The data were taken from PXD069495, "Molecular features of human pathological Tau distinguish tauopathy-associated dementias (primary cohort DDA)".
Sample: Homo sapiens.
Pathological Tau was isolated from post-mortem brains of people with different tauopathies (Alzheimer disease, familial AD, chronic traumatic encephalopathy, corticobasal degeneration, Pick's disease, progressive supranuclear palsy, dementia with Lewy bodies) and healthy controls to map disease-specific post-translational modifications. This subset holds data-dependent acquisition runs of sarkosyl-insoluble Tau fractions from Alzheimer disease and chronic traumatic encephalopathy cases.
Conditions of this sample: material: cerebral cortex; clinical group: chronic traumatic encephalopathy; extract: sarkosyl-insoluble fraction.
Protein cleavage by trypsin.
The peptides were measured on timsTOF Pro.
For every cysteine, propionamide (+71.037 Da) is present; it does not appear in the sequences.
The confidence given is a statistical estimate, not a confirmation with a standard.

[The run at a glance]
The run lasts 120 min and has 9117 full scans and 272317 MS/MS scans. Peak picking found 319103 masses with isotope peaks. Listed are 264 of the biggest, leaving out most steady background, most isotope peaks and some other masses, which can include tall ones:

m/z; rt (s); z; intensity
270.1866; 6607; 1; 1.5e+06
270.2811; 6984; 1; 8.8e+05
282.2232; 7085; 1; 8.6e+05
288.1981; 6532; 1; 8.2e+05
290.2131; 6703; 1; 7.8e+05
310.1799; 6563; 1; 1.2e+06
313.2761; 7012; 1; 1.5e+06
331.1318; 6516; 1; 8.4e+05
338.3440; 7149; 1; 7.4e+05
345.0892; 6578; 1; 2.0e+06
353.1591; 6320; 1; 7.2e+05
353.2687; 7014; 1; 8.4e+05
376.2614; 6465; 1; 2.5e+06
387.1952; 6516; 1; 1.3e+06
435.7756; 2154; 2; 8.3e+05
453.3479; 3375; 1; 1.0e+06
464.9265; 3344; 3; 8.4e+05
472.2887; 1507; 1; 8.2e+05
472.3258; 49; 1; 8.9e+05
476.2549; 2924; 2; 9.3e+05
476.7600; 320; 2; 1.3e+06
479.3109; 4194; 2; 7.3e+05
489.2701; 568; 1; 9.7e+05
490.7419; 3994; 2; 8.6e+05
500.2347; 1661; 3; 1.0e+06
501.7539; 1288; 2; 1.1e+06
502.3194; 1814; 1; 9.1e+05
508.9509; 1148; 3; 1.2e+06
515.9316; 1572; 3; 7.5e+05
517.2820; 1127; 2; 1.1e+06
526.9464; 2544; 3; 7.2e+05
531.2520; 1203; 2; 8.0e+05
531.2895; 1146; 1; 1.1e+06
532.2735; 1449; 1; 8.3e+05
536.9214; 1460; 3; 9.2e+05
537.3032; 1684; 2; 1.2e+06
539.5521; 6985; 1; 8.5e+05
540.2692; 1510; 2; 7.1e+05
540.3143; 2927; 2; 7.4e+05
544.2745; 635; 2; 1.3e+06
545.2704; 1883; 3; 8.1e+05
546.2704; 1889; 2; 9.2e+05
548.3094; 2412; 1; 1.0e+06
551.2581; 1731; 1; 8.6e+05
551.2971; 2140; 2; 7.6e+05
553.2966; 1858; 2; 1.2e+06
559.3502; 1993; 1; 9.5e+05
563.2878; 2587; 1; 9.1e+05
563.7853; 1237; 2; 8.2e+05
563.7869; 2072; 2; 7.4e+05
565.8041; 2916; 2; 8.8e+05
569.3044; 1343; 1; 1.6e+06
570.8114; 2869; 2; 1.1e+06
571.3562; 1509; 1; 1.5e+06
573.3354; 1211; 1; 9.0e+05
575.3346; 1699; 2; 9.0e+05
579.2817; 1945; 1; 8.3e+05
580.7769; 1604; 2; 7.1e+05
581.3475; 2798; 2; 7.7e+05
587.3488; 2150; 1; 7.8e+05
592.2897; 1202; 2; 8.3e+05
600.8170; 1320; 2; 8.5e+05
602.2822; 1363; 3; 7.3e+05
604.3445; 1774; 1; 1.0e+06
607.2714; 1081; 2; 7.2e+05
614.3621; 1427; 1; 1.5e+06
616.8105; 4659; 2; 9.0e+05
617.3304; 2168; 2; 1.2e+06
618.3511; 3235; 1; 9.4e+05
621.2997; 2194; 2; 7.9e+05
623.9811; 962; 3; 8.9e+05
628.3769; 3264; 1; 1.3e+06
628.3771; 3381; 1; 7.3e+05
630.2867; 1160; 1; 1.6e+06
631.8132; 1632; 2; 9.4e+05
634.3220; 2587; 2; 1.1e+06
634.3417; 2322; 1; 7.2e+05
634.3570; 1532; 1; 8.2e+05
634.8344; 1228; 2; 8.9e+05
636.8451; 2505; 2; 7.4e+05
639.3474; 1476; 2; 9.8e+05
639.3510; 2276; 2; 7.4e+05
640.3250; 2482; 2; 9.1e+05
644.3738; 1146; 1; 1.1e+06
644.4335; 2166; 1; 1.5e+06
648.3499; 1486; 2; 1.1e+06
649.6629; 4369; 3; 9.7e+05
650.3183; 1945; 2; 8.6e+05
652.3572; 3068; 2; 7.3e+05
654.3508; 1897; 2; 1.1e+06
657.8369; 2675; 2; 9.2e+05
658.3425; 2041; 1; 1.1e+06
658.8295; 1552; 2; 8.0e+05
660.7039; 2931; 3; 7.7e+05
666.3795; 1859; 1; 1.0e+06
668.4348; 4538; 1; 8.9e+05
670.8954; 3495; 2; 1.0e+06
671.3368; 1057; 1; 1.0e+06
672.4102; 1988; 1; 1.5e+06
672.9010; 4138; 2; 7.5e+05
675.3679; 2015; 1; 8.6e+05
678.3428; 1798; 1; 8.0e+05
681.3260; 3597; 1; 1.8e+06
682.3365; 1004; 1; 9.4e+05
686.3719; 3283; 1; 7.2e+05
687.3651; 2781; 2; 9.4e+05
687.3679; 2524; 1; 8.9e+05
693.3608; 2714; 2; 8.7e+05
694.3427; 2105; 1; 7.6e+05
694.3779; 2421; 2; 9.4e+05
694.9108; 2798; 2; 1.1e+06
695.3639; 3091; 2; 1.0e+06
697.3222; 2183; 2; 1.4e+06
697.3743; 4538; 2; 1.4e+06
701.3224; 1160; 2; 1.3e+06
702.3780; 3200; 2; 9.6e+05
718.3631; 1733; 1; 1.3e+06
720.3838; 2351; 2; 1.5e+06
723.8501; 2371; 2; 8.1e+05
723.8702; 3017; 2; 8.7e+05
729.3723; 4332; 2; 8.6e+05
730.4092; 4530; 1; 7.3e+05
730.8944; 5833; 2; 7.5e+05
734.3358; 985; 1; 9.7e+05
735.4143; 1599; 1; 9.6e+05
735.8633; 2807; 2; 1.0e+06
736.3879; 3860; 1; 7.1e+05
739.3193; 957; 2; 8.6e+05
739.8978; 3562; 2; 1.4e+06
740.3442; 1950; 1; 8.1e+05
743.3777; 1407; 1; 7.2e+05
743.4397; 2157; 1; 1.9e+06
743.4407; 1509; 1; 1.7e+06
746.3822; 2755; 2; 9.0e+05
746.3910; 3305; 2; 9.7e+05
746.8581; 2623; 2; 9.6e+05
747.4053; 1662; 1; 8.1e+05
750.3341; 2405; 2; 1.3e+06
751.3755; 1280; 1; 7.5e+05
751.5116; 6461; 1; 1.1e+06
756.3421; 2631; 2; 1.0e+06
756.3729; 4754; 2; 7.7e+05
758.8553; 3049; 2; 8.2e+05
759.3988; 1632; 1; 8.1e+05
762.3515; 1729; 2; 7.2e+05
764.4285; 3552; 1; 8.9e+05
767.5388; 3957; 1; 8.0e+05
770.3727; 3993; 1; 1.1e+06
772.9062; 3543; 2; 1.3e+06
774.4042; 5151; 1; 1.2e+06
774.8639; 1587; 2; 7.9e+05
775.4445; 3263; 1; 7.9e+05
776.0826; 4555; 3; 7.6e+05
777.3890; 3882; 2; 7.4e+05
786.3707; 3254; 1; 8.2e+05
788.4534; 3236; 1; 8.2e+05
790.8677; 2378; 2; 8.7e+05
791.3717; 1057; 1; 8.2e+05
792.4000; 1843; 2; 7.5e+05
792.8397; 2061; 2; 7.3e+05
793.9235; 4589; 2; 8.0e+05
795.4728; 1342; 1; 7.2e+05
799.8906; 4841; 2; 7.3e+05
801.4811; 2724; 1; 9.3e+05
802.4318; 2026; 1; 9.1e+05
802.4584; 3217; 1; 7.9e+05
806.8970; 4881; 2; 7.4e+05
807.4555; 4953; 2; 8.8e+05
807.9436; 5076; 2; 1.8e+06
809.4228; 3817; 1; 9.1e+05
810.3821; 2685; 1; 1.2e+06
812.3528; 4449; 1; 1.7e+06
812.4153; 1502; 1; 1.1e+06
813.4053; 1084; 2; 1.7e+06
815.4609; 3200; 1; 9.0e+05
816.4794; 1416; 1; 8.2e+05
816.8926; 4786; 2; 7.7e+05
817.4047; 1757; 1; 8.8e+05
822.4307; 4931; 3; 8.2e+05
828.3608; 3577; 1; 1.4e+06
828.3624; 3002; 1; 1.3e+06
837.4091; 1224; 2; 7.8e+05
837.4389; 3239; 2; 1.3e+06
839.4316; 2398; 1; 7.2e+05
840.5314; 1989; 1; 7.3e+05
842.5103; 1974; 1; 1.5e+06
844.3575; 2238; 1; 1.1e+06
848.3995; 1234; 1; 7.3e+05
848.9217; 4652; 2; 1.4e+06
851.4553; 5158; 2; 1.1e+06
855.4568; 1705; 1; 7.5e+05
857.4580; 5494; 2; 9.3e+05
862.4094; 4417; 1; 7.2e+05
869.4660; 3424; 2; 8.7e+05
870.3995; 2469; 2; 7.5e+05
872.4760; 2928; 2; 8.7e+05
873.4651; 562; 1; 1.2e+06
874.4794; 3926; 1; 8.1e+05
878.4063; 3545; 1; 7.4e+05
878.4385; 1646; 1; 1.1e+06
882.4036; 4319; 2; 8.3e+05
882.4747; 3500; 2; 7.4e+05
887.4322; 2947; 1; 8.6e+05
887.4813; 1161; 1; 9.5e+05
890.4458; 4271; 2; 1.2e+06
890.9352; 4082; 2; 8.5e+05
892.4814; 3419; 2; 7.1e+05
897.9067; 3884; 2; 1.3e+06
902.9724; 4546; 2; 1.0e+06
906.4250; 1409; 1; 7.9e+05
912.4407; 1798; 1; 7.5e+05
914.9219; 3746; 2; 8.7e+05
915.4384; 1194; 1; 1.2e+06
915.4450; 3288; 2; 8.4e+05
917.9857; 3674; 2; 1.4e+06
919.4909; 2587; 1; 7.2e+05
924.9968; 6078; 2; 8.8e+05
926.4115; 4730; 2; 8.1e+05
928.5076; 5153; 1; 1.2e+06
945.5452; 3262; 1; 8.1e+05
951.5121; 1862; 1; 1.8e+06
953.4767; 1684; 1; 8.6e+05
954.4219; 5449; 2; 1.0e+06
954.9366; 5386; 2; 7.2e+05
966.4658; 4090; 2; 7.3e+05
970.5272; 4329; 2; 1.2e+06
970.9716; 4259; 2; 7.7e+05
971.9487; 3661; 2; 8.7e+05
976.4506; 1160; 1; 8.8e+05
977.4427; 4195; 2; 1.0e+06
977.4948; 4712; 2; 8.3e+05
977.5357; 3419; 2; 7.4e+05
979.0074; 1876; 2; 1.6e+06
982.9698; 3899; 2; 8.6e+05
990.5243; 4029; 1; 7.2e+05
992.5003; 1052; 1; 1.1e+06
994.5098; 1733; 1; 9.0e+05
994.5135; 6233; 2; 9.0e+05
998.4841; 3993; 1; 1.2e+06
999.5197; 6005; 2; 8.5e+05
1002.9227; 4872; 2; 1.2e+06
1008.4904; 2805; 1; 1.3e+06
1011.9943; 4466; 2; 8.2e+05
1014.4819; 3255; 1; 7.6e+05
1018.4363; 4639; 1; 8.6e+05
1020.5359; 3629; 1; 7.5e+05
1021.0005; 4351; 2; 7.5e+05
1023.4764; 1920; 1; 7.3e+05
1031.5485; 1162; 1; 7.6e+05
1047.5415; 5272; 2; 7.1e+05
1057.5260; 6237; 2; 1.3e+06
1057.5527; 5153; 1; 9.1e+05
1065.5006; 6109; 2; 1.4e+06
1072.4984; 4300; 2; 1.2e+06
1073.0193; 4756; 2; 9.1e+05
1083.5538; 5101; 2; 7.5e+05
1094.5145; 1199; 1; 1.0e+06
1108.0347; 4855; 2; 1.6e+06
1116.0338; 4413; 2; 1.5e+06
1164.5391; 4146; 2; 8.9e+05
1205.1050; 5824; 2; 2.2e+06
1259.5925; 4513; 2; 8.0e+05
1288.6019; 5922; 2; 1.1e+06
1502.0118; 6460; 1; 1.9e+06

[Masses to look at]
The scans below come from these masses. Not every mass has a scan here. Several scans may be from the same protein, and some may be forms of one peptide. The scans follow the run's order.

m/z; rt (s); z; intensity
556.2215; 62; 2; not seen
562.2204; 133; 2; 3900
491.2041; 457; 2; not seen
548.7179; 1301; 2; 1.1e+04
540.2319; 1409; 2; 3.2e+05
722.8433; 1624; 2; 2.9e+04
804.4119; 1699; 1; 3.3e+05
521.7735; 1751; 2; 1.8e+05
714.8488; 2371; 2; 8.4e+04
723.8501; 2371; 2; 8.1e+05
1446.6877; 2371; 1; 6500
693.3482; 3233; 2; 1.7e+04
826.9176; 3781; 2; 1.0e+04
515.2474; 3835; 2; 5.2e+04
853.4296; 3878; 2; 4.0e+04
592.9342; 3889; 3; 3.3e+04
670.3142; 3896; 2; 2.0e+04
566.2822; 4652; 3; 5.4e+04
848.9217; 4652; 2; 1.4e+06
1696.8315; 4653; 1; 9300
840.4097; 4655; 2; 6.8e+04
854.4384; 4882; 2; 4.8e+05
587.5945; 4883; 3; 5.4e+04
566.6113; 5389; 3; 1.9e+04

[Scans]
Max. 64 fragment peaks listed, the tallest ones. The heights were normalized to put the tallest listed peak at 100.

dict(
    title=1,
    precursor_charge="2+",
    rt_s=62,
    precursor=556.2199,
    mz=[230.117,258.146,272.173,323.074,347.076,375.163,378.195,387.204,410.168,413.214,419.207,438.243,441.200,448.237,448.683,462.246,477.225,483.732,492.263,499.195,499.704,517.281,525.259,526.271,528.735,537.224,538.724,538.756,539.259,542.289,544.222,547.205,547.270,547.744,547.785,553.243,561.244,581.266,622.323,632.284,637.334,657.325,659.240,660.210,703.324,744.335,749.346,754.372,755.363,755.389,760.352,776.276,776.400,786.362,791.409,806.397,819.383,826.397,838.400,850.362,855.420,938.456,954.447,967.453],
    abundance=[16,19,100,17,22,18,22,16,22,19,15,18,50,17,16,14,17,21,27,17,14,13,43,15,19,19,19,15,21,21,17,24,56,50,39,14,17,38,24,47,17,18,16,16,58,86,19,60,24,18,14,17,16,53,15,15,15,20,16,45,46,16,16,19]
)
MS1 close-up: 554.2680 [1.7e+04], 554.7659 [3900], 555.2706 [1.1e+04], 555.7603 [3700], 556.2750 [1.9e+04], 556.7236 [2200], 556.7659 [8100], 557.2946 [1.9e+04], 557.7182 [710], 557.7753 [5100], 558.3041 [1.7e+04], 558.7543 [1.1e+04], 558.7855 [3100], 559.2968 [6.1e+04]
Sequence: NMM(diox)AACDPR
Probability: 0.75
Other candidates: NM(diox)MAACDPR (confidence 0.15)
Source protein: Tubulin beta-2A chain (TUBB2A, Q13885) (or a close relative)
Matched peaks for the first candidate:
y2+ 272.173
y3+ 387.204
y8++ 499.195
y4-NH3+ 544.222
p-H2O++ 547.205
y4+ 561.244
y5+ 632.284
y6+ 703.324

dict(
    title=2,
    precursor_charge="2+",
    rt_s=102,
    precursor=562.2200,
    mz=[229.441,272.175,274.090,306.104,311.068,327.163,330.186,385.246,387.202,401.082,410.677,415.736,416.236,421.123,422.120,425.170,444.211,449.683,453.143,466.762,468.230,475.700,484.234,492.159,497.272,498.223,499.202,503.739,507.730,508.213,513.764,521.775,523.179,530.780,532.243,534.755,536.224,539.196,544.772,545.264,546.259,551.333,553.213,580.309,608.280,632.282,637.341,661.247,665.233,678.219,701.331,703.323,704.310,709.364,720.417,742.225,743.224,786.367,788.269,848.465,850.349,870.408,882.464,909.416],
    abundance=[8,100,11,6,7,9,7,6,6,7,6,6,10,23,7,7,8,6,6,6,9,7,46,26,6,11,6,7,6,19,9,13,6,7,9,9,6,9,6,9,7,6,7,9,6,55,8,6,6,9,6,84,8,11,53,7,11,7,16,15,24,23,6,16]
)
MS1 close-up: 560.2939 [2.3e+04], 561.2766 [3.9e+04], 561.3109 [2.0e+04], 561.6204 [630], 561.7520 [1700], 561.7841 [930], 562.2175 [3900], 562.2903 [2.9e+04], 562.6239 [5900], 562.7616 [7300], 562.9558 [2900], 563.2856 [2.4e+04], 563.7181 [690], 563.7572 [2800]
Sequence: (fo)-NMM(ox)AACDPR
Probability: 0.90
Source protein: Tubulin beta-2A chain (TUBB2A, Q13885) (or a close relative)
Matched peaks:
y2+ 272.175
b2+ 274.090
y3+ 387.202
b3+ 421.123
b4+ 492.159
b5-CH4SO+ 499.202
p-H2O++ 553.213
y5+ 632.282
y6+ 703.323
b7-CH4SO+ 788.269
y7+ 850.349

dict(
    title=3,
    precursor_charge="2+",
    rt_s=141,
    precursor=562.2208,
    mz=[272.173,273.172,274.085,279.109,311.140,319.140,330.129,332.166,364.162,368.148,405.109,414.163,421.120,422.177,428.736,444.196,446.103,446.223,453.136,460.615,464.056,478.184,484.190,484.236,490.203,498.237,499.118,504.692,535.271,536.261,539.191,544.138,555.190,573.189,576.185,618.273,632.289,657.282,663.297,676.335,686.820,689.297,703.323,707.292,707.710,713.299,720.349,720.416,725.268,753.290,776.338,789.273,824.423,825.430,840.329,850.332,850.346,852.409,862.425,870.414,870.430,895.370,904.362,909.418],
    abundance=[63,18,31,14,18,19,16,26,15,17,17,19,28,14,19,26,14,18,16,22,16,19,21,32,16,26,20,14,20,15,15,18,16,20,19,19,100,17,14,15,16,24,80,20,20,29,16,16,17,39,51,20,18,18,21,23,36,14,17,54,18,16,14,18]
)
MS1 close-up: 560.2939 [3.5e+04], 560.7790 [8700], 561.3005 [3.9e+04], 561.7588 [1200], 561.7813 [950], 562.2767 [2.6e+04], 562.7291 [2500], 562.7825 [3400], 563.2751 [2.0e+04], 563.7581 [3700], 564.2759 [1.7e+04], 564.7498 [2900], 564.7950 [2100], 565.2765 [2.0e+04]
Same precursor as scan 2. The peaks in common include that scan's b2+, b3+, y2+, y5+, y6+ and y7+.
Sequence: (fo)-NMM(ox)AACDPR
Probability: 0.85
Source protein: Tubulin beta-2A chain (TUBB2A, Q13885) (or a close relative)
Matched peaks:
y2+ 272.173
b2+ 274.085
b3+ 421.120
y5+ 632.289
y6+ 703.323
y7+ 850.346

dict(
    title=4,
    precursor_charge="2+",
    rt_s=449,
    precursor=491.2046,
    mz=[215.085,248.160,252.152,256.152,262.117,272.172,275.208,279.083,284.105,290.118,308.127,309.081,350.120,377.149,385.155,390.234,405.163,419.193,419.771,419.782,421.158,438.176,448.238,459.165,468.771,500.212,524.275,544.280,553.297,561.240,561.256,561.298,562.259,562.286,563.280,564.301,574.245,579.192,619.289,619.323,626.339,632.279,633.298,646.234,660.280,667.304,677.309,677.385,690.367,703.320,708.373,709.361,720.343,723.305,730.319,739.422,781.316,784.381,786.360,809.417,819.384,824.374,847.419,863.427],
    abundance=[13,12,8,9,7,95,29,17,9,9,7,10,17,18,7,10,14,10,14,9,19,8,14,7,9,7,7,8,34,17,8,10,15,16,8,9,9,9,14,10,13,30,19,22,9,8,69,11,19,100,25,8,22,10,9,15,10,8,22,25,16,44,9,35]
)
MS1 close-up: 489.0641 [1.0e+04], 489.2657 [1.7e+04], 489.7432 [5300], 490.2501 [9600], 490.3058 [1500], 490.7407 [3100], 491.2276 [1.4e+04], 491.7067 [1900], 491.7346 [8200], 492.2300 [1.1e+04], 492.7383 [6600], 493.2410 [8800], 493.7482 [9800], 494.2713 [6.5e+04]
Against scan 2, this peptide measures about 142.03 Da lighter. Shared peaks include scan 2's y2+, y5+ and y6+. Shifted by that mass: scan 2's b4+ to 350.120 (b3+ here).
Sequence: M(ox)MAACDPR
Probability: 0.60
Other candidates: MM(ox)AACDPR (confidence 0.35)
Source protein: Tubulin beta-2A chain (TUBB2A, Q13885) (or a close relative)
Matched peaks for the first candidate:
b2-CH4SO+ 215.085
y2+ 272.172
b2+ 279.083
y5-NH3++ 308.127
b3+ 350.120
b4+ 421.158
y4+ 561.240
y5+ 632.279
b6-CH4SO+ 646.234
y6+ 703.320

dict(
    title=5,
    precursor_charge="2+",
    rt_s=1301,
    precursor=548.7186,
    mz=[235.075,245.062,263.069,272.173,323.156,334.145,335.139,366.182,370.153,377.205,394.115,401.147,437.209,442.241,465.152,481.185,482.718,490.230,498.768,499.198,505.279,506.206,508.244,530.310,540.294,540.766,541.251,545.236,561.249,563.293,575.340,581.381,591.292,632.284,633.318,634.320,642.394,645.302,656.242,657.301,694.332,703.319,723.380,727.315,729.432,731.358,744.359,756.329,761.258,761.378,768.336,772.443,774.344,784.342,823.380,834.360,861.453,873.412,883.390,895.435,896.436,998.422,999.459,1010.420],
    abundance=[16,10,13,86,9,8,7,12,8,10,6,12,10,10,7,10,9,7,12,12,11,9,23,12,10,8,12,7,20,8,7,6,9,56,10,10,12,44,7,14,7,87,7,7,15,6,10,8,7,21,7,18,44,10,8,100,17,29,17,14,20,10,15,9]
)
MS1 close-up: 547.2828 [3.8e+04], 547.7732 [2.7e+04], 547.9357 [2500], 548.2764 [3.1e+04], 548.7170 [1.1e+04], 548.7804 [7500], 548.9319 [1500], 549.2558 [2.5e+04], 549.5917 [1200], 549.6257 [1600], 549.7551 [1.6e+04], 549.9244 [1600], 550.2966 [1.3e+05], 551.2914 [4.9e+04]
Relative to scan 2, this peptide measures about 27.00 Da lighter. Shared peaks include that scan's y2+, y5+ and y6+. Shifted by that mass: that scan's b3+ to 394.115, b4+ to 465.152.
Sequence: N(deam)M(ox)MAACDPR
Probability: 0.99
Source protein: Tubulin beta-2A chain (TUBB2A, Q13885) (or a close relative)
Matched peaks:
a2+ 235.075
b2-H2O+ 245.062
b2+ 263.069
y2+ 272.173
b3+ 394.115
b4-CH4SO+ 401.147
b4+ 465.152
y4+ 561.249
y5+ 632.284
y6+ 703.319
b7-CH4SO+ 761.258
y7+ 834.360

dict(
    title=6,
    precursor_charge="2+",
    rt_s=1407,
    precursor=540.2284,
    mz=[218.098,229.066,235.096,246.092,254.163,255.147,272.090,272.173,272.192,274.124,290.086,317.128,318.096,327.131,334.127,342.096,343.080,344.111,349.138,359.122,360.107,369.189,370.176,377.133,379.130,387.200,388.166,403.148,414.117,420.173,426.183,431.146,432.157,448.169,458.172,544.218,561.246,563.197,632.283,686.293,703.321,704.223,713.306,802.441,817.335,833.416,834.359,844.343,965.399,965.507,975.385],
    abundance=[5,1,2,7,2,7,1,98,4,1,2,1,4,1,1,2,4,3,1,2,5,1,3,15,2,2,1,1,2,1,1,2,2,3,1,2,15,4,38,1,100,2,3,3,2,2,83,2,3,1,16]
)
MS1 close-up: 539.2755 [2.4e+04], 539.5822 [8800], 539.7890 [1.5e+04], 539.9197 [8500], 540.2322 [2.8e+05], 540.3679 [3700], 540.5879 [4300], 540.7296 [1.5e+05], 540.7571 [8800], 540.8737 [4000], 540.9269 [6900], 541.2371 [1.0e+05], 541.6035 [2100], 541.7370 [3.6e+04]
Relative to scan 5, the neutral mass is about 16.98 Da lighter. The peaks in common include scan 5's y2+, y4+, y5+, y6+ and y7+. Shifted by that mass: that scan's b2+ to 246.092, b3+ to 377.133, b4+ to 448.169.
Sequence: NMMAACDPR
Probability: 0.99
Source protein: Tubulin beta-2A chain (TUBB2A, Q13885) (or a close relative)
Matched peaks:
a2+ 218.098
b2-NH3+ 229.066
b2+ 246.092
y2-H2O+ 254.163
y2-NH3+ 255.147
y2+ 272.173
int MAA 274.124
int AAC 317.128
int MMA 334.127
a3+ 349.138
b3-H2O+ 359.122
b3-NH3+ 360.107
y3-H2O+ 369.189
y3-NH3+ 370.176
b3+ 377.133
y3+ 387.200
a4+ 420.173
b4-NH3+ 431.146
int AACD 432.157
b4+ 448.169
int ACDP 458.172
y4-NH3+ 544.218
y4+ 561.246
y5+ 632.283
y6-NH3+ 686.293
y6+ 703.321
y7-NH3+ 817.335
y7+ 834.359
y8+ 965.399

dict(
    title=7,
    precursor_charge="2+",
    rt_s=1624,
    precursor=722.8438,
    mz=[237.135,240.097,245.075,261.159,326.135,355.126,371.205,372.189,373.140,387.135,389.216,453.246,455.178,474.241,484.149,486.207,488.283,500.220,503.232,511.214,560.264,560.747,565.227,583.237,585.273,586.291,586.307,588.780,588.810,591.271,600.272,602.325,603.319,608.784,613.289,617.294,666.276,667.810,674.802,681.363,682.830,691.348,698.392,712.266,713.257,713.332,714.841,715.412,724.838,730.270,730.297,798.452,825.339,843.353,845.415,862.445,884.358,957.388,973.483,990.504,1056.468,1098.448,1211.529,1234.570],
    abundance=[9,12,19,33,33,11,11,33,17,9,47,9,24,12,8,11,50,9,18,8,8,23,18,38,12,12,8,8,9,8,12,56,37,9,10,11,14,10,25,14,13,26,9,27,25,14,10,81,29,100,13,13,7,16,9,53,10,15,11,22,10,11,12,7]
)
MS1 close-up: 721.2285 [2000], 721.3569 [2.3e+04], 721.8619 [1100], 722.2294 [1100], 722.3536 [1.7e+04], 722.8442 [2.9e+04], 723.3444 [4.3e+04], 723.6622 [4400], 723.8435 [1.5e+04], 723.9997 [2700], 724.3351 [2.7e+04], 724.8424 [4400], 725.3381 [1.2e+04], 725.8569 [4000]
Sequence: (pyro)-EVDEQM(ox)LNVQNK
Probability: 0.75
Source protein: Tubulin beta-2A chain (TUBB2A, Q13885) (or a close relative), if the peptide is right
Matched peaks:
int DE 245.075
y2+ 261.159
b3+ 326.135
y3-H2O+ 371.205
y3-NH3+ 372.189
y3+ 389.216
b4+ 455.178
int M(ox)LNV 474.241
y4+ 488.283
int QM(ox)LN 503.232
b5-H2O+ 565.227
b5+ 583.237
y5+ 602.325
y10-H2O++ 608.784
b6-CH4SO+ 666.276
y6-NH3+ 698.392
b6-H2O+ 712.266
y6+ 715.412
b6+ 730.270
y7-CH4SO+ 798.452
b7-H2O+ 825.339
b7+ 843.353
y7-NH3+ 845.415
y7+ 862.445
b8+ 957.388
y8-NH3+ 973.483
y8+ 990.504
b9+ 1056.468
y10+ 1234.570

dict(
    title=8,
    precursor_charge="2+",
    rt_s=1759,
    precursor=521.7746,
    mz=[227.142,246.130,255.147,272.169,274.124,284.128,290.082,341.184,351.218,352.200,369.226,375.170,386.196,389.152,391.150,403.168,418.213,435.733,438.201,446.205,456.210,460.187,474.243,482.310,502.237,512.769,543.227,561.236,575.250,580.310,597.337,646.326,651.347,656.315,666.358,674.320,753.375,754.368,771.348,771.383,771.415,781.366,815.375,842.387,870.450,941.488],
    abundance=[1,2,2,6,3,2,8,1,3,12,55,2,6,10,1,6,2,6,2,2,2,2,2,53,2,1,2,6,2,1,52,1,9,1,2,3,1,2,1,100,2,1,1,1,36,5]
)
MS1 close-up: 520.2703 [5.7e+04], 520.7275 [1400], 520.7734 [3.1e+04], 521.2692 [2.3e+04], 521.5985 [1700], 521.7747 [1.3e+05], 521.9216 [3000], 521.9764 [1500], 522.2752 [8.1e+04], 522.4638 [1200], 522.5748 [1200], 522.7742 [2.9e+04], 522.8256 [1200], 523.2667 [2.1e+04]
Sequence: TAVCDIPPR
Probability: 0.99
Source protein: Tubulin beta-2A chain (TUBB2A, Q13885) (or a close relative)
Matched peaks:
int VC-CO 246.130
y2-NH3+ 255.147
y2+ 272.169
int VC 274.124
int CD 290.082
y3-NH3+ 352.200
y3+ 369.226
y6++ 386.196
int VCD 389.152
int CDI 403.168
a4+ 418.213
y7++ 435.733
b4+ 446.205
int AVCD 460.187
y4+ 482.310
int VCDI 502.237
p-H2O++ 512.769
b5-H2O+ 543.227
b5+ 561.236
y5-NH3+ 580.310
y5+ 597.337
a6+ 646.326
b6-H2O+ 656.315
b6+ 674.320
y6-NH3+ 754.368
b7+ 771.383
y7+ 870.450
y8+ 941.488

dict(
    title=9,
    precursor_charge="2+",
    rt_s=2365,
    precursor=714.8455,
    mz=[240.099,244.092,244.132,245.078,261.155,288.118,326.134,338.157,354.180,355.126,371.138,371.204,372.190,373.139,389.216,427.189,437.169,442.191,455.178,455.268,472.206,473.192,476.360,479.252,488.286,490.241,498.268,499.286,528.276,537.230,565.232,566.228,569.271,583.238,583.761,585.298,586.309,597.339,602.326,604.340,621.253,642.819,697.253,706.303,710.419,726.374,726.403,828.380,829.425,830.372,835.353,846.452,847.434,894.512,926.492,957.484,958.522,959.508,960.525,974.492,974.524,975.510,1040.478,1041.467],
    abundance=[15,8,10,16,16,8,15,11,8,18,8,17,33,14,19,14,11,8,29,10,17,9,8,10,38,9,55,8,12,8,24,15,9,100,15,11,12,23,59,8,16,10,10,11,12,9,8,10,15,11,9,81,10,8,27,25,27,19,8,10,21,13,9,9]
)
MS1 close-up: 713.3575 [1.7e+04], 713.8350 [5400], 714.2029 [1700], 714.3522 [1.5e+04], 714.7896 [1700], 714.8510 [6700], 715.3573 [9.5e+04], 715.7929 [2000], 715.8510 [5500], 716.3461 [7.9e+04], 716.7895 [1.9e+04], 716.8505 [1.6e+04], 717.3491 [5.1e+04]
Sequence: (pyro)-EVDEQMLNVQNK
Probability: 0.75
Source protein: Tubulin beta-2A chain (TUBB2A, Q13885) (or a close relative), if the peptide is right
Matched peaks:
y2-NH3+ 244.132
int DE 245.078
y2+ 261.155
b3+ 326.134
int DEQ-H2O 355.126
y3-H2O+ 371.204
y3-NH3+ 372.190
int DEQ 373.139
y3+ 389.216
b4-H2O+ 437.169
b4+ 455.178
int VDEQ 472.206
y8-NH3++ 479.252
y4+ 488.286
b5-H2O+ 565.232
b5+ 583.238
y5-NH3+ 585.298
y5+ 602.326
b6-NH3+ 697.253
y7-NH3+ 829.425
y7+ 846.452
y8-NH3+ 957.484
y8+ 974.524
b9+ 1040.478

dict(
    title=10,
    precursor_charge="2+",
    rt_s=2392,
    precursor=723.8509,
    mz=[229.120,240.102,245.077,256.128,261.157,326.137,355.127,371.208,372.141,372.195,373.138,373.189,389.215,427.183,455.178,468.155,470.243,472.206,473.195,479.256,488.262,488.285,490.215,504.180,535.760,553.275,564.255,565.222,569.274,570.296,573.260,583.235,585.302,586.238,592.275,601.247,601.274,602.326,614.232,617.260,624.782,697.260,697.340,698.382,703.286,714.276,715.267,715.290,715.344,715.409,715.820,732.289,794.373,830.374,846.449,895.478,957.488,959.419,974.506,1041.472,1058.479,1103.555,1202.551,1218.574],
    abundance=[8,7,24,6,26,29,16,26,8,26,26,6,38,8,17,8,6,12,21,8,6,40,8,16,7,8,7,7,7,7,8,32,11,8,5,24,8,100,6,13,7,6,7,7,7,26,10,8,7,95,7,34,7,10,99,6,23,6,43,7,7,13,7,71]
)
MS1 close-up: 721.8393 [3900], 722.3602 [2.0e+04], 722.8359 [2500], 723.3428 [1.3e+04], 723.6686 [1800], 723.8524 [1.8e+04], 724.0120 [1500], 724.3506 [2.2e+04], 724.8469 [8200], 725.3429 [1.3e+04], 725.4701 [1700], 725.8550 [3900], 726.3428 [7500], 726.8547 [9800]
Sequence: EVDEQMLNVQNK
Probability: 0.99
Source protein: Tubulin beta-2A chain (TUBB2A, Q13885) (or a close relative)
Matched peaks:
b2+ 229.120
int DE 245.077
y2+ 261.157
b3-H2O+ 326.137
int DEQ-H2O 355.127
int DEQ 373.138
int QML 373.189
y3+ 389.215
b4-H2O+ 455.178
int VDEQ 472.206
b4+ 473.195
y4+ 488.285
int DEQM 504.180
b5-H2O+ 583.235
y5-NH3+ 585.302
b5+ 601.247
y10-NH3++ 601.274
y5+ 602.326
y6-NH3+ 698.382
b6-H2O+ 714.276
b6-NH3+ 715.267
p-NH3++ 715.344
y6+ 715.409
b6+ 732.289
y7+ 846.449
y8-NH3+ 957.488
b8+ 959.419
y8+ 974.506
b9-NH3+ 1041.472
b9+ 1058.479
y9+ 1103.555
y10+ 1218.574

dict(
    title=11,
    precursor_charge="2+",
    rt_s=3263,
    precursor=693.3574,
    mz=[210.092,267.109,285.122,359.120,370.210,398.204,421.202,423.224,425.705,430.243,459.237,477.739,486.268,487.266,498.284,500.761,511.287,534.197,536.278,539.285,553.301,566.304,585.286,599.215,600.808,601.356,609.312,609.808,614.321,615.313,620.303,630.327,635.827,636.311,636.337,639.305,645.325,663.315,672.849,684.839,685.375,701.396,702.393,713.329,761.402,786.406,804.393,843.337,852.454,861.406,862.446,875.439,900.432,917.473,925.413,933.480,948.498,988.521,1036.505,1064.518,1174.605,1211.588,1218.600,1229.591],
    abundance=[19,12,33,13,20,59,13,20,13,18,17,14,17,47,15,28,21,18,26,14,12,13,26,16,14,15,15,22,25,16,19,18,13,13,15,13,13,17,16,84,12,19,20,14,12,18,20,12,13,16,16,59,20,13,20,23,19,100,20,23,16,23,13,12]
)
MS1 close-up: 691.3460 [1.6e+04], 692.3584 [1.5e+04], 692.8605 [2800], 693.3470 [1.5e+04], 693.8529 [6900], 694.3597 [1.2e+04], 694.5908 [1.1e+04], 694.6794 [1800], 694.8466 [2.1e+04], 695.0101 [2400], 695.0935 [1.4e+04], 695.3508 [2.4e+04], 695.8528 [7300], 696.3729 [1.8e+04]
Sequence: RISEQFTAMFR
Probability: 0.99
Source protein: Tubulin beta-2A chain (TUBB2A, Q13885) (or a close relative)
Matched peaks:
b4+ 486.268
b5+ 614.321
y10++ 615.313
p-NH3++ 684.839
b6+ 761.402
b7+ 862.446
y7+ 900.432
b8+ 933.480
b9+ 1064.518
b10+ 1211.588
y10+ 1229.591

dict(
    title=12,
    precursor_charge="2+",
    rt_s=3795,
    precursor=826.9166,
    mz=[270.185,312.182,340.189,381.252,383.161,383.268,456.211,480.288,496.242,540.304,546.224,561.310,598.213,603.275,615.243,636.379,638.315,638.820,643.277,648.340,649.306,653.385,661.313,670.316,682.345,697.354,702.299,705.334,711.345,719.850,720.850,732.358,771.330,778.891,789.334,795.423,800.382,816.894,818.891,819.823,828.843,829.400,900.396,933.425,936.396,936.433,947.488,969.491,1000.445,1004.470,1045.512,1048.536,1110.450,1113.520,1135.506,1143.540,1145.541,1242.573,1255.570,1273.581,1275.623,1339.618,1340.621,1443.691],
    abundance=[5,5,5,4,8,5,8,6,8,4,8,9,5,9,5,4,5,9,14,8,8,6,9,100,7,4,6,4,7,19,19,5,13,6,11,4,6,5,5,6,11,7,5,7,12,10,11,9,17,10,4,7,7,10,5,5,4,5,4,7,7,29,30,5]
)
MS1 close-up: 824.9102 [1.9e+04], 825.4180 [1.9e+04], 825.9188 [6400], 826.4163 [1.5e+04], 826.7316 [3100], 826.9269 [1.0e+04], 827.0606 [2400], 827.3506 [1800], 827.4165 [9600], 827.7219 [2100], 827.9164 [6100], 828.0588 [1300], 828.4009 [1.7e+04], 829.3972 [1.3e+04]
Sequence: LTVPELTQQM(ox)FDSK
Probability: 0.99
Source protein: Tubulin beta-2A chain (TUBB2A, Q13885) (or a close relative)
Matched peaks:
int PEL 340.189
y4+ 496.242
b5+ 540.304
y11-CH4SO++ 638.315
y5+ 643.277
b6+ 653.385
y11-H2O++ 661.313
y11++ 670.316
int PELTQQ 697.354
y12-NH3++ 711.345
y12++ 719.850
y6+ 771.330
y8+ 1000.445
y9+ 1113.520
y10+ 1242.573
y11-CH4SO+ 1275.623
y11+ 1339.618
y11+ isotope 1340.621

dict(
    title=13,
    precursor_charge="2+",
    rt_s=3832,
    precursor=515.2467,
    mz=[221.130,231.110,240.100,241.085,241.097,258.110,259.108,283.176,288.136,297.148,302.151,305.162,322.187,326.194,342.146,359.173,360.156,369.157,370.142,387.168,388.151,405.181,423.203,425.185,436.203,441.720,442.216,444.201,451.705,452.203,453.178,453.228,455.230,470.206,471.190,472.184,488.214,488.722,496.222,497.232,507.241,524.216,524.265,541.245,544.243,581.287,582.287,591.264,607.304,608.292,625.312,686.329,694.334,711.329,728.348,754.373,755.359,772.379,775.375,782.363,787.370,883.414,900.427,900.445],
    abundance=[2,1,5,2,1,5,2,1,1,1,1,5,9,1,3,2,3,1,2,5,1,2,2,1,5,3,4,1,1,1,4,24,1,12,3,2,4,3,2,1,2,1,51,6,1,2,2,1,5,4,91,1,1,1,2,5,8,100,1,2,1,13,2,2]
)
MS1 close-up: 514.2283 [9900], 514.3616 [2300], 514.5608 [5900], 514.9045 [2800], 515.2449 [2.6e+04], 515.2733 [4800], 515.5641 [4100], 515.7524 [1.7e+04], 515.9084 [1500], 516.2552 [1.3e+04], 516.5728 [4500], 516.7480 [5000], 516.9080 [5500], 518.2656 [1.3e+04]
Sequence: EQFTAMFR
Probability: 0.99
Source protein: Tubulin beta-2A chain (TUBB2A, Q13885) (or a close relative)
Matched peaks:
b2-H2O+ 240.100
b2-NH3+ 241.085
b2+ 258.110
y2-NH3+ 305.162
y2+ 322.187
b3-H2O+ 387.168
b3-NH3+ 388.151
b3+ 405.181
y3-NH3+ 436.203
y7-H2O++ 441.720
y7-NH3++ 442.216
y3+ 453.228
b4-H2O+ 488.214
y4-NH3+ 507.241
y4+ 524.265
y5-H2O+ 607.304
y5-NH3+ 608.292
y5+ 625.312
y6-H2O+ 754.373
y6-NH3+ 755.359
y6+ 772.379
y7-NH3+ 883.414
y7+ 900.445

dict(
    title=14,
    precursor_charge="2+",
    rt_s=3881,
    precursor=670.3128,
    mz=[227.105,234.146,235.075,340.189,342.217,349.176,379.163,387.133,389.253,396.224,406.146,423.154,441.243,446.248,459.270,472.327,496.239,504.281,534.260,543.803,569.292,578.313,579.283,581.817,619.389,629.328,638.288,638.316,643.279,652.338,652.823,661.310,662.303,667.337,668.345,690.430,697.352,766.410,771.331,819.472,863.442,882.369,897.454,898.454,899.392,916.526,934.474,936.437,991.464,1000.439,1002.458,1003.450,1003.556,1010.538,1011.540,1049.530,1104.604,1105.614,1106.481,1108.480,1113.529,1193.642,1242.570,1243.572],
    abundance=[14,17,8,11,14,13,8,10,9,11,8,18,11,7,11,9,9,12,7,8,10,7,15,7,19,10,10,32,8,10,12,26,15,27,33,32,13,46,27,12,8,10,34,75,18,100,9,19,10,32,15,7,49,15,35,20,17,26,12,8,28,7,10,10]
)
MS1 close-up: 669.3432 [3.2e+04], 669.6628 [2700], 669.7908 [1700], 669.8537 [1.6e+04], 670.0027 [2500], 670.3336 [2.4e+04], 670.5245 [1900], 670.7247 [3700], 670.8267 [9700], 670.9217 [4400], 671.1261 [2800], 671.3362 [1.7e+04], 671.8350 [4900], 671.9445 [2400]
Relative to scan 12, this peptide measures about 313.21 Da lighter. Recurring here: that scan's y4+, y5+, y6+, y8+, y9+ and y10+.
Sequence: PELTQQM(ox)FDSK
Probability: 0.99
Source protein: Tubulin beta-2A chain (TUBB2A, Q13885) (or a close relative)
Matched peaks:
b2+ 227.105
y2+ 234.146
b3+ 340.189
y3+ 349.176
b4+ 441.243
y4+ 496.239
b5+ 569.292
y5-CH4SO+ 579.283
p-CH4SO++ 638.316
y5+ 643.279
p-H2O++ 661.310
b6+ 697.352
y6+ 771.331
y7-NH3+ 882.369
y7+ 899.392
b8+ 991.464
y8+ 1000.439
y9-CH4SO+ 1049.530
b9+ 1106.481
y9+ 1113.529
y10+ 1242.570
y10+ isotope 1243.572

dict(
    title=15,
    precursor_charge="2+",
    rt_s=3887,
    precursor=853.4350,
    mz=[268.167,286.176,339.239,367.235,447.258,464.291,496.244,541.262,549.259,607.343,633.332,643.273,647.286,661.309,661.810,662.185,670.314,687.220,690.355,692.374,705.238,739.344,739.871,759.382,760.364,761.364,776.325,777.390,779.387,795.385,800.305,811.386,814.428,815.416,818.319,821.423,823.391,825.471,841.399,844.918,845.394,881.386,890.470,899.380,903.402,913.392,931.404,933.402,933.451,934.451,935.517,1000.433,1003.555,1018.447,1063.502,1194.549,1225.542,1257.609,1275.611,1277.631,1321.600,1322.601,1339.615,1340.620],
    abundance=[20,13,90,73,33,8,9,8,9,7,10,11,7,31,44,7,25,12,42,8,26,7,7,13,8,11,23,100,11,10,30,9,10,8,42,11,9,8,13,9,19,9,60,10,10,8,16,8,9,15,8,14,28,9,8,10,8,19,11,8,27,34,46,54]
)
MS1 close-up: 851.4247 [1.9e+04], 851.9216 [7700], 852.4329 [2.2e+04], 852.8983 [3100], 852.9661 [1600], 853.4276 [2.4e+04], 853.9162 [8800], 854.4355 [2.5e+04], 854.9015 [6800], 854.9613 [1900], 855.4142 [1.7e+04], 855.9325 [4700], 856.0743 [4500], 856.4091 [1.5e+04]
Relative to scan 12, the neutral mass is about 53.04 Da heavier. Shared peaks include that scan's y4+, y5+, y8+, y11+ and y11++.
Sequence: ALT(-h2o)VPELTQQM(ox)FDSK
Probability: 0.60
Source protein: Tubulin beta-2A chain (TUBB2A, Q13885) (or a close relative), if the peptide is right
Matched peaks:
b3+ 268.167
a4+ 339.239
b4+ 367.235
b5+ 464.291
y4+ 496.244
y5+ 643.273
y11-H2O++ 661.309
y11-NH3++ 661.810
y11++ 670.314
y13++ 761.364
p-CH4SO++ 821.423
p-NH3++ 844.918
y7-H2O+ 881.386
y7+ 899.380
b9+ 935.517
y8+ 1000.433
y10-NH3+ 1225.542
y11-CH4SO+ 1275.611
y11-H2O+ 1321.600
y11-NH3+ 1322.601
y11+ 1339.615
y11+ isotope 1340.620

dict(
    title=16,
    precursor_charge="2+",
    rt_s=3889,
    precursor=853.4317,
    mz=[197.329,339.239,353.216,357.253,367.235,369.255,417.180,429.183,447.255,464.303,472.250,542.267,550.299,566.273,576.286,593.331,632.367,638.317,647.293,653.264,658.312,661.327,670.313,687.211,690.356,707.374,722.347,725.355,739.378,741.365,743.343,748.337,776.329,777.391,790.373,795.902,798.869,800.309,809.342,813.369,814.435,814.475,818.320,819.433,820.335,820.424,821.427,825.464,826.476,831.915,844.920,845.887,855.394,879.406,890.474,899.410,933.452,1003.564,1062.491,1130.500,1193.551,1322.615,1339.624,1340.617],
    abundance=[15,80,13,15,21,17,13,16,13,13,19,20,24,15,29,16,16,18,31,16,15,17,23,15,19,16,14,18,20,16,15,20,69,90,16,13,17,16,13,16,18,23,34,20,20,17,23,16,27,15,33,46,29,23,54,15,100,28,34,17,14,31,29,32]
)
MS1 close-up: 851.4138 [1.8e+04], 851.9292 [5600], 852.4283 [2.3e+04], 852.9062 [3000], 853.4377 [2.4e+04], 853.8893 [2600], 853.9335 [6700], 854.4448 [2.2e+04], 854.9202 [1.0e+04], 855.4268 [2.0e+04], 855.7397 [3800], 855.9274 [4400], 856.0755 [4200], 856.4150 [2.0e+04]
Sequence: none found

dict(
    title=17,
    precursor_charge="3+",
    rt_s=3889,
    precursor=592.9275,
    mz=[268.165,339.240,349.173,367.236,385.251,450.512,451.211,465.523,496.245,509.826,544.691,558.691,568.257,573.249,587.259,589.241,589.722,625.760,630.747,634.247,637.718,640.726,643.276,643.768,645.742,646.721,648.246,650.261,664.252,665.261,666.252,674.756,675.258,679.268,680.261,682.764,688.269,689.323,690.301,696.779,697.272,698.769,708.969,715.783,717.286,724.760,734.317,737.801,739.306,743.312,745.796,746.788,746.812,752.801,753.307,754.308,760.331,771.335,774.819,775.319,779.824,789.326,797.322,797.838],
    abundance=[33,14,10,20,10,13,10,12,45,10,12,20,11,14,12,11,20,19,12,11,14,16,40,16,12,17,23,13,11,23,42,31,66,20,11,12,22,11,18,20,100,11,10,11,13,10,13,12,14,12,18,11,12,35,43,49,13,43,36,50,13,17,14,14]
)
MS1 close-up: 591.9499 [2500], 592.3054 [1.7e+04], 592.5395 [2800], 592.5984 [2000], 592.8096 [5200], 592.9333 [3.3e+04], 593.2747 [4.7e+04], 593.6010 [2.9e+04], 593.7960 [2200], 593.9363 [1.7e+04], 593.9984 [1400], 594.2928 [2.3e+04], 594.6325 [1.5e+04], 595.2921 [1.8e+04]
Against scan 12, the neutral mass is about 123.94 Da heavier. The peaks in common include that scan's y4+, y5+ and y6+. Shifted by that mass: scan 12's b5+ to 664.252 (b6+ here).
Sequence: ALTVPELTQQM(ox)FDSK with an iron(III) ion in place of three protons (+52.911 Da) (unlocalised)
Probability: 0.90
Source protein: Tubulin beta-2A chain (TUBB2A, Q13885) (or a close relative)
Matched peaks:
b3-H2O+ 268.165
y3+ 349.173
b4-H2O+ 367.236
b4+ 385.251
y4+ 496.245
p-NH3+++ 587.259
y5+ 643.276
y10++ 648.246
b6+ 664.252
y11-NH3++ 688.269
y11++ 696.779
y12-NH3++ 737.801
y6-NH3+ 754.308
y6+ 771.335

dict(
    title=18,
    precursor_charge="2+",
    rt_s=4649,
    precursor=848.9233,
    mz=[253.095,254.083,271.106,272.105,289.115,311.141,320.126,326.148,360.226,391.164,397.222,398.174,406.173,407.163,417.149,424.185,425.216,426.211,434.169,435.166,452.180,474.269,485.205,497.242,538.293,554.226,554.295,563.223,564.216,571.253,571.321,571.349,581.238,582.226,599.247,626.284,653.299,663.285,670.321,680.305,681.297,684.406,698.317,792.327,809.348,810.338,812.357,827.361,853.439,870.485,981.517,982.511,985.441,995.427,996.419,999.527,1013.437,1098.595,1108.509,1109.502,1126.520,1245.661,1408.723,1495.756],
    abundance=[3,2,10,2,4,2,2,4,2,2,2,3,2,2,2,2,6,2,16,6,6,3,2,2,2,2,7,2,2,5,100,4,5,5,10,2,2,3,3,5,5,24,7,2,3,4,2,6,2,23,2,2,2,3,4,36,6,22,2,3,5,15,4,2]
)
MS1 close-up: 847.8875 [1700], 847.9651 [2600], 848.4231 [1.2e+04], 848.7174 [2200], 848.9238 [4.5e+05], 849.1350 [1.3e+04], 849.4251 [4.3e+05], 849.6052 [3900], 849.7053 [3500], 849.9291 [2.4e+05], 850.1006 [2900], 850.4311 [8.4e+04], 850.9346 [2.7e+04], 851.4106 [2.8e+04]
Sequence: NSSYFVEWIPNNVK
Probability: 0.99
Source protein: Tubulin beta-2A chain (TUBB2A, Q13885) (or a close relative)
Matched peaks:
b3-H2O+ 271.106
b3+ 289.115
int YF 311.141
int PNN 326.148
y3+ 360.226
int WIP 397.222
int SYF 398.174
a4+ 424.185
int PNNV 425.216
b4-H2O+ 434.169
b4+ 452.180
y4+ 474.269
int SSYF 485.205
int SYFV 497.242
y5-NH3+ 554.295
a5+ 571.253
y5+ 571.321
b5-H2O+ 581.238
b5-NH3+ 582.226
b5+ 599.247
a6+ 670.321
b6-H2O+ 680.305
b6-NH3+ 681.297
y6+ 684.406
b6+ 698.317
b7-H2O+ 809.348
b7-NH3+ 810.338
b7+ 827.361
y7+ 870.485
y8-H2O+ 981.517
y8-NH3+ 982.511
a8+ 985.441
b8-H2O+ 995.427
b8-NH3+ 996.419
y8+ 999.527
b8+ 1013.437
y9+ 1098.595
b9-H2O+ 1108.509
b9-NH3+ 1109.502
b9+ 1126.520
y10+ 1245.661
y11+ 1408.723
y12+ 1495.756

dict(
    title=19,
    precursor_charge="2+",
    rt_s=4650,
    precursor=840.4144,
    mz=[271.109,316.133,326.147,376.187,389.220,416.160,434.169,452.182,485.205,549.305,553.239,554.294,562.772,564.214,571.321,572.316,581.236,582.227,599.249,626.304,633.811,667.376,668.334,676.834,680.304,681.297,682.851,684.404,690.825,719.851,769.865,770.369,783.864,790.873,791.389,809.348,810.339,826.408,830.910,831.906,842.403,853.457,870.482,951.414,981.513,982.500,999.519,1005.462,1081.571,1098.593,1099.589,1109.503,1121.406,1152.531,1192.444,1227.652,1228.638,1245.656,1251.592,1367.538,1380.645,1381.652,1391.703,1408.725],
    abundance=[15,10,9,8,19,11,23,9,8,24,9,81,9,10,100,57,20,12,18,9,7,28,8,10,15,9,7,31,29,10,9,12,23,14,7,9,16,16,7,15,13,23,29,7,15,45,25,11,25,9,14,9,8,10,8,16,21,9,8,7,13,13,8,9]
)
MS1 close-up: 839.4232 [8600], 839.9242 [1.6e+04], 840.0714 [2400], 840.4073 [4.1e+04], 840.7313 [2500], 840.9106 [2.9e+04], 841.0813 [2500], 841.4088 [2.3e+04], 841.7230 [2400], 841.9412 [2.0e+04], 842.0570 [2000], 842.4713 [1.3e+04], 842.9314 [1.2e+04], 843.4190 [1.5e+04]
Sequence: unknown

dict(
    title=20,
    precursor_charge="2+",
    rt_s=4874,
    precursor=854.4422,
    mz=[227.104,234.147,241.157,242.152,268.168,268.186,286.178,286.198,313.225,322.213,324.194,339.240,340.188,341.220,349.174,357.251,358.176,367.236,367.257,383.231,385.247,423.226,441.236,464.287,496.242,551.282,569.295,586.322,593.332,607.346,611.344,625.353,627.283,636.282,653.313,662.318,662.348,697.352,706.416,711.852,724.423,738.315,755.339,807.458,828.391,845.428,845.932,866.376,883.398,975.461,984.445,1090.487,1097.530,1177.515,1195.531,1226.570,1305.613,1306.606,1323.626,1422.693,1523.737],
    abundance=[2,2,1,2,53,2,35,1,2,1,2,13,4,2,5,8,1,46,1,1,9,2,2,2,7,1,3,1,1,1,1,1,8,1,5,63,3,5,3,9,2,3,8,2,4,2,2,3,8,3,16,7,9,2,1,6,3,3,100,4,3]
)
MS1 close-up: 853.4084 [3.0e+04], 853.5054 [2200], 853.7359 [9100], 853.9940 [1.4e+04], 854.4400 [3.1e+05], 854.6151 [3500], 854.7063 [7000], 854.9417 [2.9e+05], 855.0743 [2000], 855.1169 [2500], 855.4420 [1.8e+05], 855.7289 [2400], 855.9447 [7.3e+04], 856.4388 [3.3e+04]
Compared with scan 17, this peptide measures about 68.89 Da lighter. The peaks in common include scan 17's b4+, y3+ and y4+. Moved by the same mass, divided by the ion's charge: that scan's y11++ to 662.318.
Sequence: ALTVPELTQQMFDSK
Probability: 0.99
Source protein: Tubulin beta-2A chain (TUBB2A, Q13885) (or a close relative)
Matched peaks:
int PE 227.104
y2+ 234.147
b3-H2O+ 268.168
b3+ 286.178
int PEL 340.188
y3+ 349.174
a4+ 357.251
int TQQ 358.176
b4-H2O+ 367.236
b4+ 385.247
int PELT 441.236
b5-H2O+ 464.287
y4+ 496.242
int PELTQ 569.295
b6-H2O+ 593.332
b6+ 611.344
y5+ 627.283
y11-H2O++ 653.313
y11++ 662.318
int PELTQQ 697.352
b7-H2O+ 706.416
y12++ 711.852
b7+ 724.423
y6-NH3+ 738.315
y6+ 755.339
b8-H2O+ 807.458
p-H2O++ 845.428
p-NH3++ 845.932
y7-NH3+ 866.376
y7+ 883.398
y8+ 984.445
y9+ 1097.530
y10+ 1226.570
y11-H2O+ 1305.613
y11-NH3+ 1306.606
y11+ 1323.626
y12+ 1422.693
y13+ 1523.737

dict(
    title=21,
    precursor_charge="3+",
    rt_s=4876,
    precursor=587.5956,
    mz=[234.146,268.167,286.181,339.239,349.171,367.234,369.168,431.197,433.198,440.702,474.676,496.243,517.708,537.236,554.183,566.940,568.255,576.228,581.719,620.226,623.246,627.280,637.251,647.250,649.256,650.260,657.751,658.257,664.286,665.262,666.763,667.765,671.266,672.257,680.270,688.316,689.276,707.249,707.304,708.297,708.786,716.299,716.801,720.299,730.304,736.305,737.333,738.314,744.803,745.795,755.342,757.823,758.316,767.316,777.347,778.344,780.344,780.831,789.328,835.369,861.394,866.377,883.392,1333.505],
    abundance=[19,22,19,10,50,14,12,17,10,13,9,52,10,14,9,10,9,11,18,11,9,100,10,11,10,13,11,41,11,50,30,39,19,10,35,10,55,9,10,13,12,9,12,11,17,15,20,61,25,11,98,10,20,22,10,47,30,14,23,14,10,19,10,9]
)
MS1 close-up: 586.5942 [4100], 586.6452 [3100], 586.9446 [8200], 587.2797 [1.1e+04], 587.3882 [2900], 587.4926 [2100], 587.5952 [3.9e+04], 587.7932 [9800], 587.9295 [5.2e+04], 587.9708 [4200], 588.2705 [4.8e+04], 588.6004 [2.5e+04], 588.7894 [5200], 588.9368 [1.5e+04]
Against scan 17, the neutral mass is about 16.00 Da lighter. Shared peaks include that scan's y3+ and y4+. Shifted by that mass: that scan's y5+ to 627.280, y6+ to 755.342.
Sequence: ALTVPELTQQMFDSK plus an iron(III) ion in place of three protons (+52.911 Da), site not determined
Probability: 0.90
Source protein: Tubulin beta-2A chain (TUBB2A, Q13885) (or a close relative)
Matched peaks:
y2+ 234.146
b3-H2O+ 268.167
b3+ 286.181
y3+ 349.171
b4-H2O+ 367.234
y6-H2O++ 369.168
y7-H2O++ 433.198
y4+ 496.243
y5+ 627.280
y11-NH3++ 680.270
y6-H2O+ 737.333
y12++ 738.314
y6+ 755.342
b7+ 777.347
y7-NH3+ 866.377
y7+ 883.392

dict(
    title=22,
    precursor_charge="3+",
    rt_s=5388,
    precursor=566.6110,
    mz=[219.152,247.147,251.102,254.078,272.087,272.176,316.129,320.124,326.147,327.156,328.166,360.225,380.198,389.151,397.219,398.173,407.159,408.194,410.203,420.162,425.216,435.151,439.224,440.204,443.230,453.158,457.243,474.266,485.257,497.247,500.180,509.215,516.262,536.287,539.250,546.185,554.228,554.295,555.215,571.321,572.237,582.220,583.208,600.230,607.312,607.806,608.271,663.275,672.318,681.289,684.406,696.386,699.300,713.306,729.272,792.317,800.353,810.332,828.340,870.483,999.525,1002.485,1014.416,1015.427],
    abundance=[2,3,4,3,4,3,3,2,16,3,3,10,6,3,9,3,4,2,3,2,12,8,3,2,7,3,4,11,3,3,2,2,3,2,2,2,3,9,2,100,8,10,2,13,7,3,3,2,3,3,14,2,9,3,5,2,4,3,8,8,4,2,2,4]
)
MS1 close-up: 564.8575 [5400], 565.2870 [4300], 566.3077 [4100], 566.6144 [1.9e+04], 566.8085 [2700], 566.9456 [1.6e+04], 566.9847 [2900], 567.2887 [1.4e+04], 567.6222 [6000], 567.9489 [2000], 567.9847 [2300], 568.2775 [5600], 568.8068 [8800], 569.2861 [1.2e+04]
Against scan 18, the neutral mass is about 0.98 Da heavier. Recurring here: that scan's y3+, y4+, y5+, y6+, y7+ and y8+. Shifted by that mass: that scan's b4+ to 453.158, b5+ to 600.230, b6+ to 699.300, b7+ to 828.340, b8+ to 1014.416.
Sequence: N(deam)SSYFVEWIPNNVK
Probability: 0.98
Source protein: Tubulin beta-2A chain (TUBB2A, Q13885) (or a close relative)
Matched peaks:
int SY 251.102
b3-H2O+ 272.087
int EW 316.129
int PNN 326.147
y3+ 360.225
int SYF 398.173
int PNNV 425.216
b4-H2O+ 435.151
b4+ 453.158
y4-NH3+ 457.243
y4+ 474.266
int YFVE 539.250
y5-NH3+ 554.295
y5+ 571.321
a5+ 572.237
b5-H2O+ 582.220
b5-NH3+ 583.208
b5+ 600.230
b6-H2O+ 681.289
y6+ 684.406
b6+ 699.300
b7-H2O+ 810.332
b7+ 828.340
y7+ 870.483
y8+ 999.525
b8+ 1014.416

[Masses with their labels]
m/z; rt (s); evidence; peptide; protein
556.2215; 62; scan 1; NMM(diox)AACDPR (site uncertain); TUBB2A (or a close relative)
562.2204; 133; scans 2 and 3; (fo)-NMM(ox)AACDPR; TUBB2A (or a close relative)
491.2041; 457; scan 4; M(ox)MAACDPR (site uncertain); TUBB2A (or a close relative)
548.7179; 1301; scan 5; N(deam)M(ox)MAACDPR; TUBB2A (or a close relative)
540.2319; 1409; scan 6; NMMAACDPR; TUBB2A (or a close relative)
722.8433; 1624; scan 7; (pyro)-EVDEQM(ox)LNVQNK (uncertain); TUBB2A (or a close relative), if the peptide is right
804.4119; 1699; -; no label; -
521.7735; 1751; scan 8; TAVCDIPPR; TUBB2A (or a close relative)
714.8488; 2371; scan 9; (pyro)-EVDEQMLNVQNK (uncertain); TUBB2A (or a close relative), if the peptide is right
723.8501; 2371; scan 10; EVDEQMLNVQNK; TUBB2A (or a close relative)
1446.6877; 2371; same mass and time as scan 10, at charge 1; EVDEQMLNVQNK; TUBB2A (or a close relative)
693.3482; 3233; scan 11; RISEQFTAMFR; TUBB2A (or a close relative)
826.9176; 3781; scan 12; LTVPELTQQM(ox)FDSK; TUBB2A (or a close relative)
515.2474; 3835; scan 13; EQFTAMFR; TUBB2A (or a close relative)
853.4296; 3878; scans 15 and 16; ALT(-h2o)VPELTQQM(ox)FDSK (uncertain); TUBB2A (or a close relative), if the peptide is right
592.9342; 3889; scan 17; ALTVPELTQQM(ox)FDSK with an iron(III) ion in place of three protons (+52.911 Da) (unlocalised); TUBB2A (or a close relative)
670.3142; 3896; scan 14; PELTQQM(ox)FDSK; TUBB2A (or a close relative)
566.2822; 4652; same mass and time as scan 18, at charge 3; NSSYFVEWIPNNVK; TUBB2A (or a close relative)
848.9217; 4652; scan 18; NSSYFVEWIPNNVK; TUBB2A (or a close relative)
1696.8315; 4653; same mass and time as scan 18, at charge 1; NSSYFVEWIPNNVK; TUBB2A (or a close relative)
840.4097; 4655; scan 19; no label; -
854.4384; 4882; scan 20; ALTVPELTQQMFDSK; TUBB2A (or a close relative)
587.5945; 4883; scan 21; ALTVPELTQQMFDSK, carrying an iron(III) ion in place of three protons (+52.911 Da) at an undetermined site; TUBB2A (or a close relative)
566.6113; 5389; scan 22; N(deam)SSYFVEWIPNNVK; TUBB2A (or a close relative)

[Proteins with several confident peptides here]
- Scans 1, 2, 3, 4, 5, 6, 8, 10, 11, 12, 13, 14, 17, 18, 20, 21 and 22: 10 peptides of Tubulin beta-2A chain (TUBB2A, Q13885). These scans cover residues 283-306, 325-359 and 380-390 of its 445 residues. Each could also come from a close relative. Scans 7, 9 and 15 may belong here too.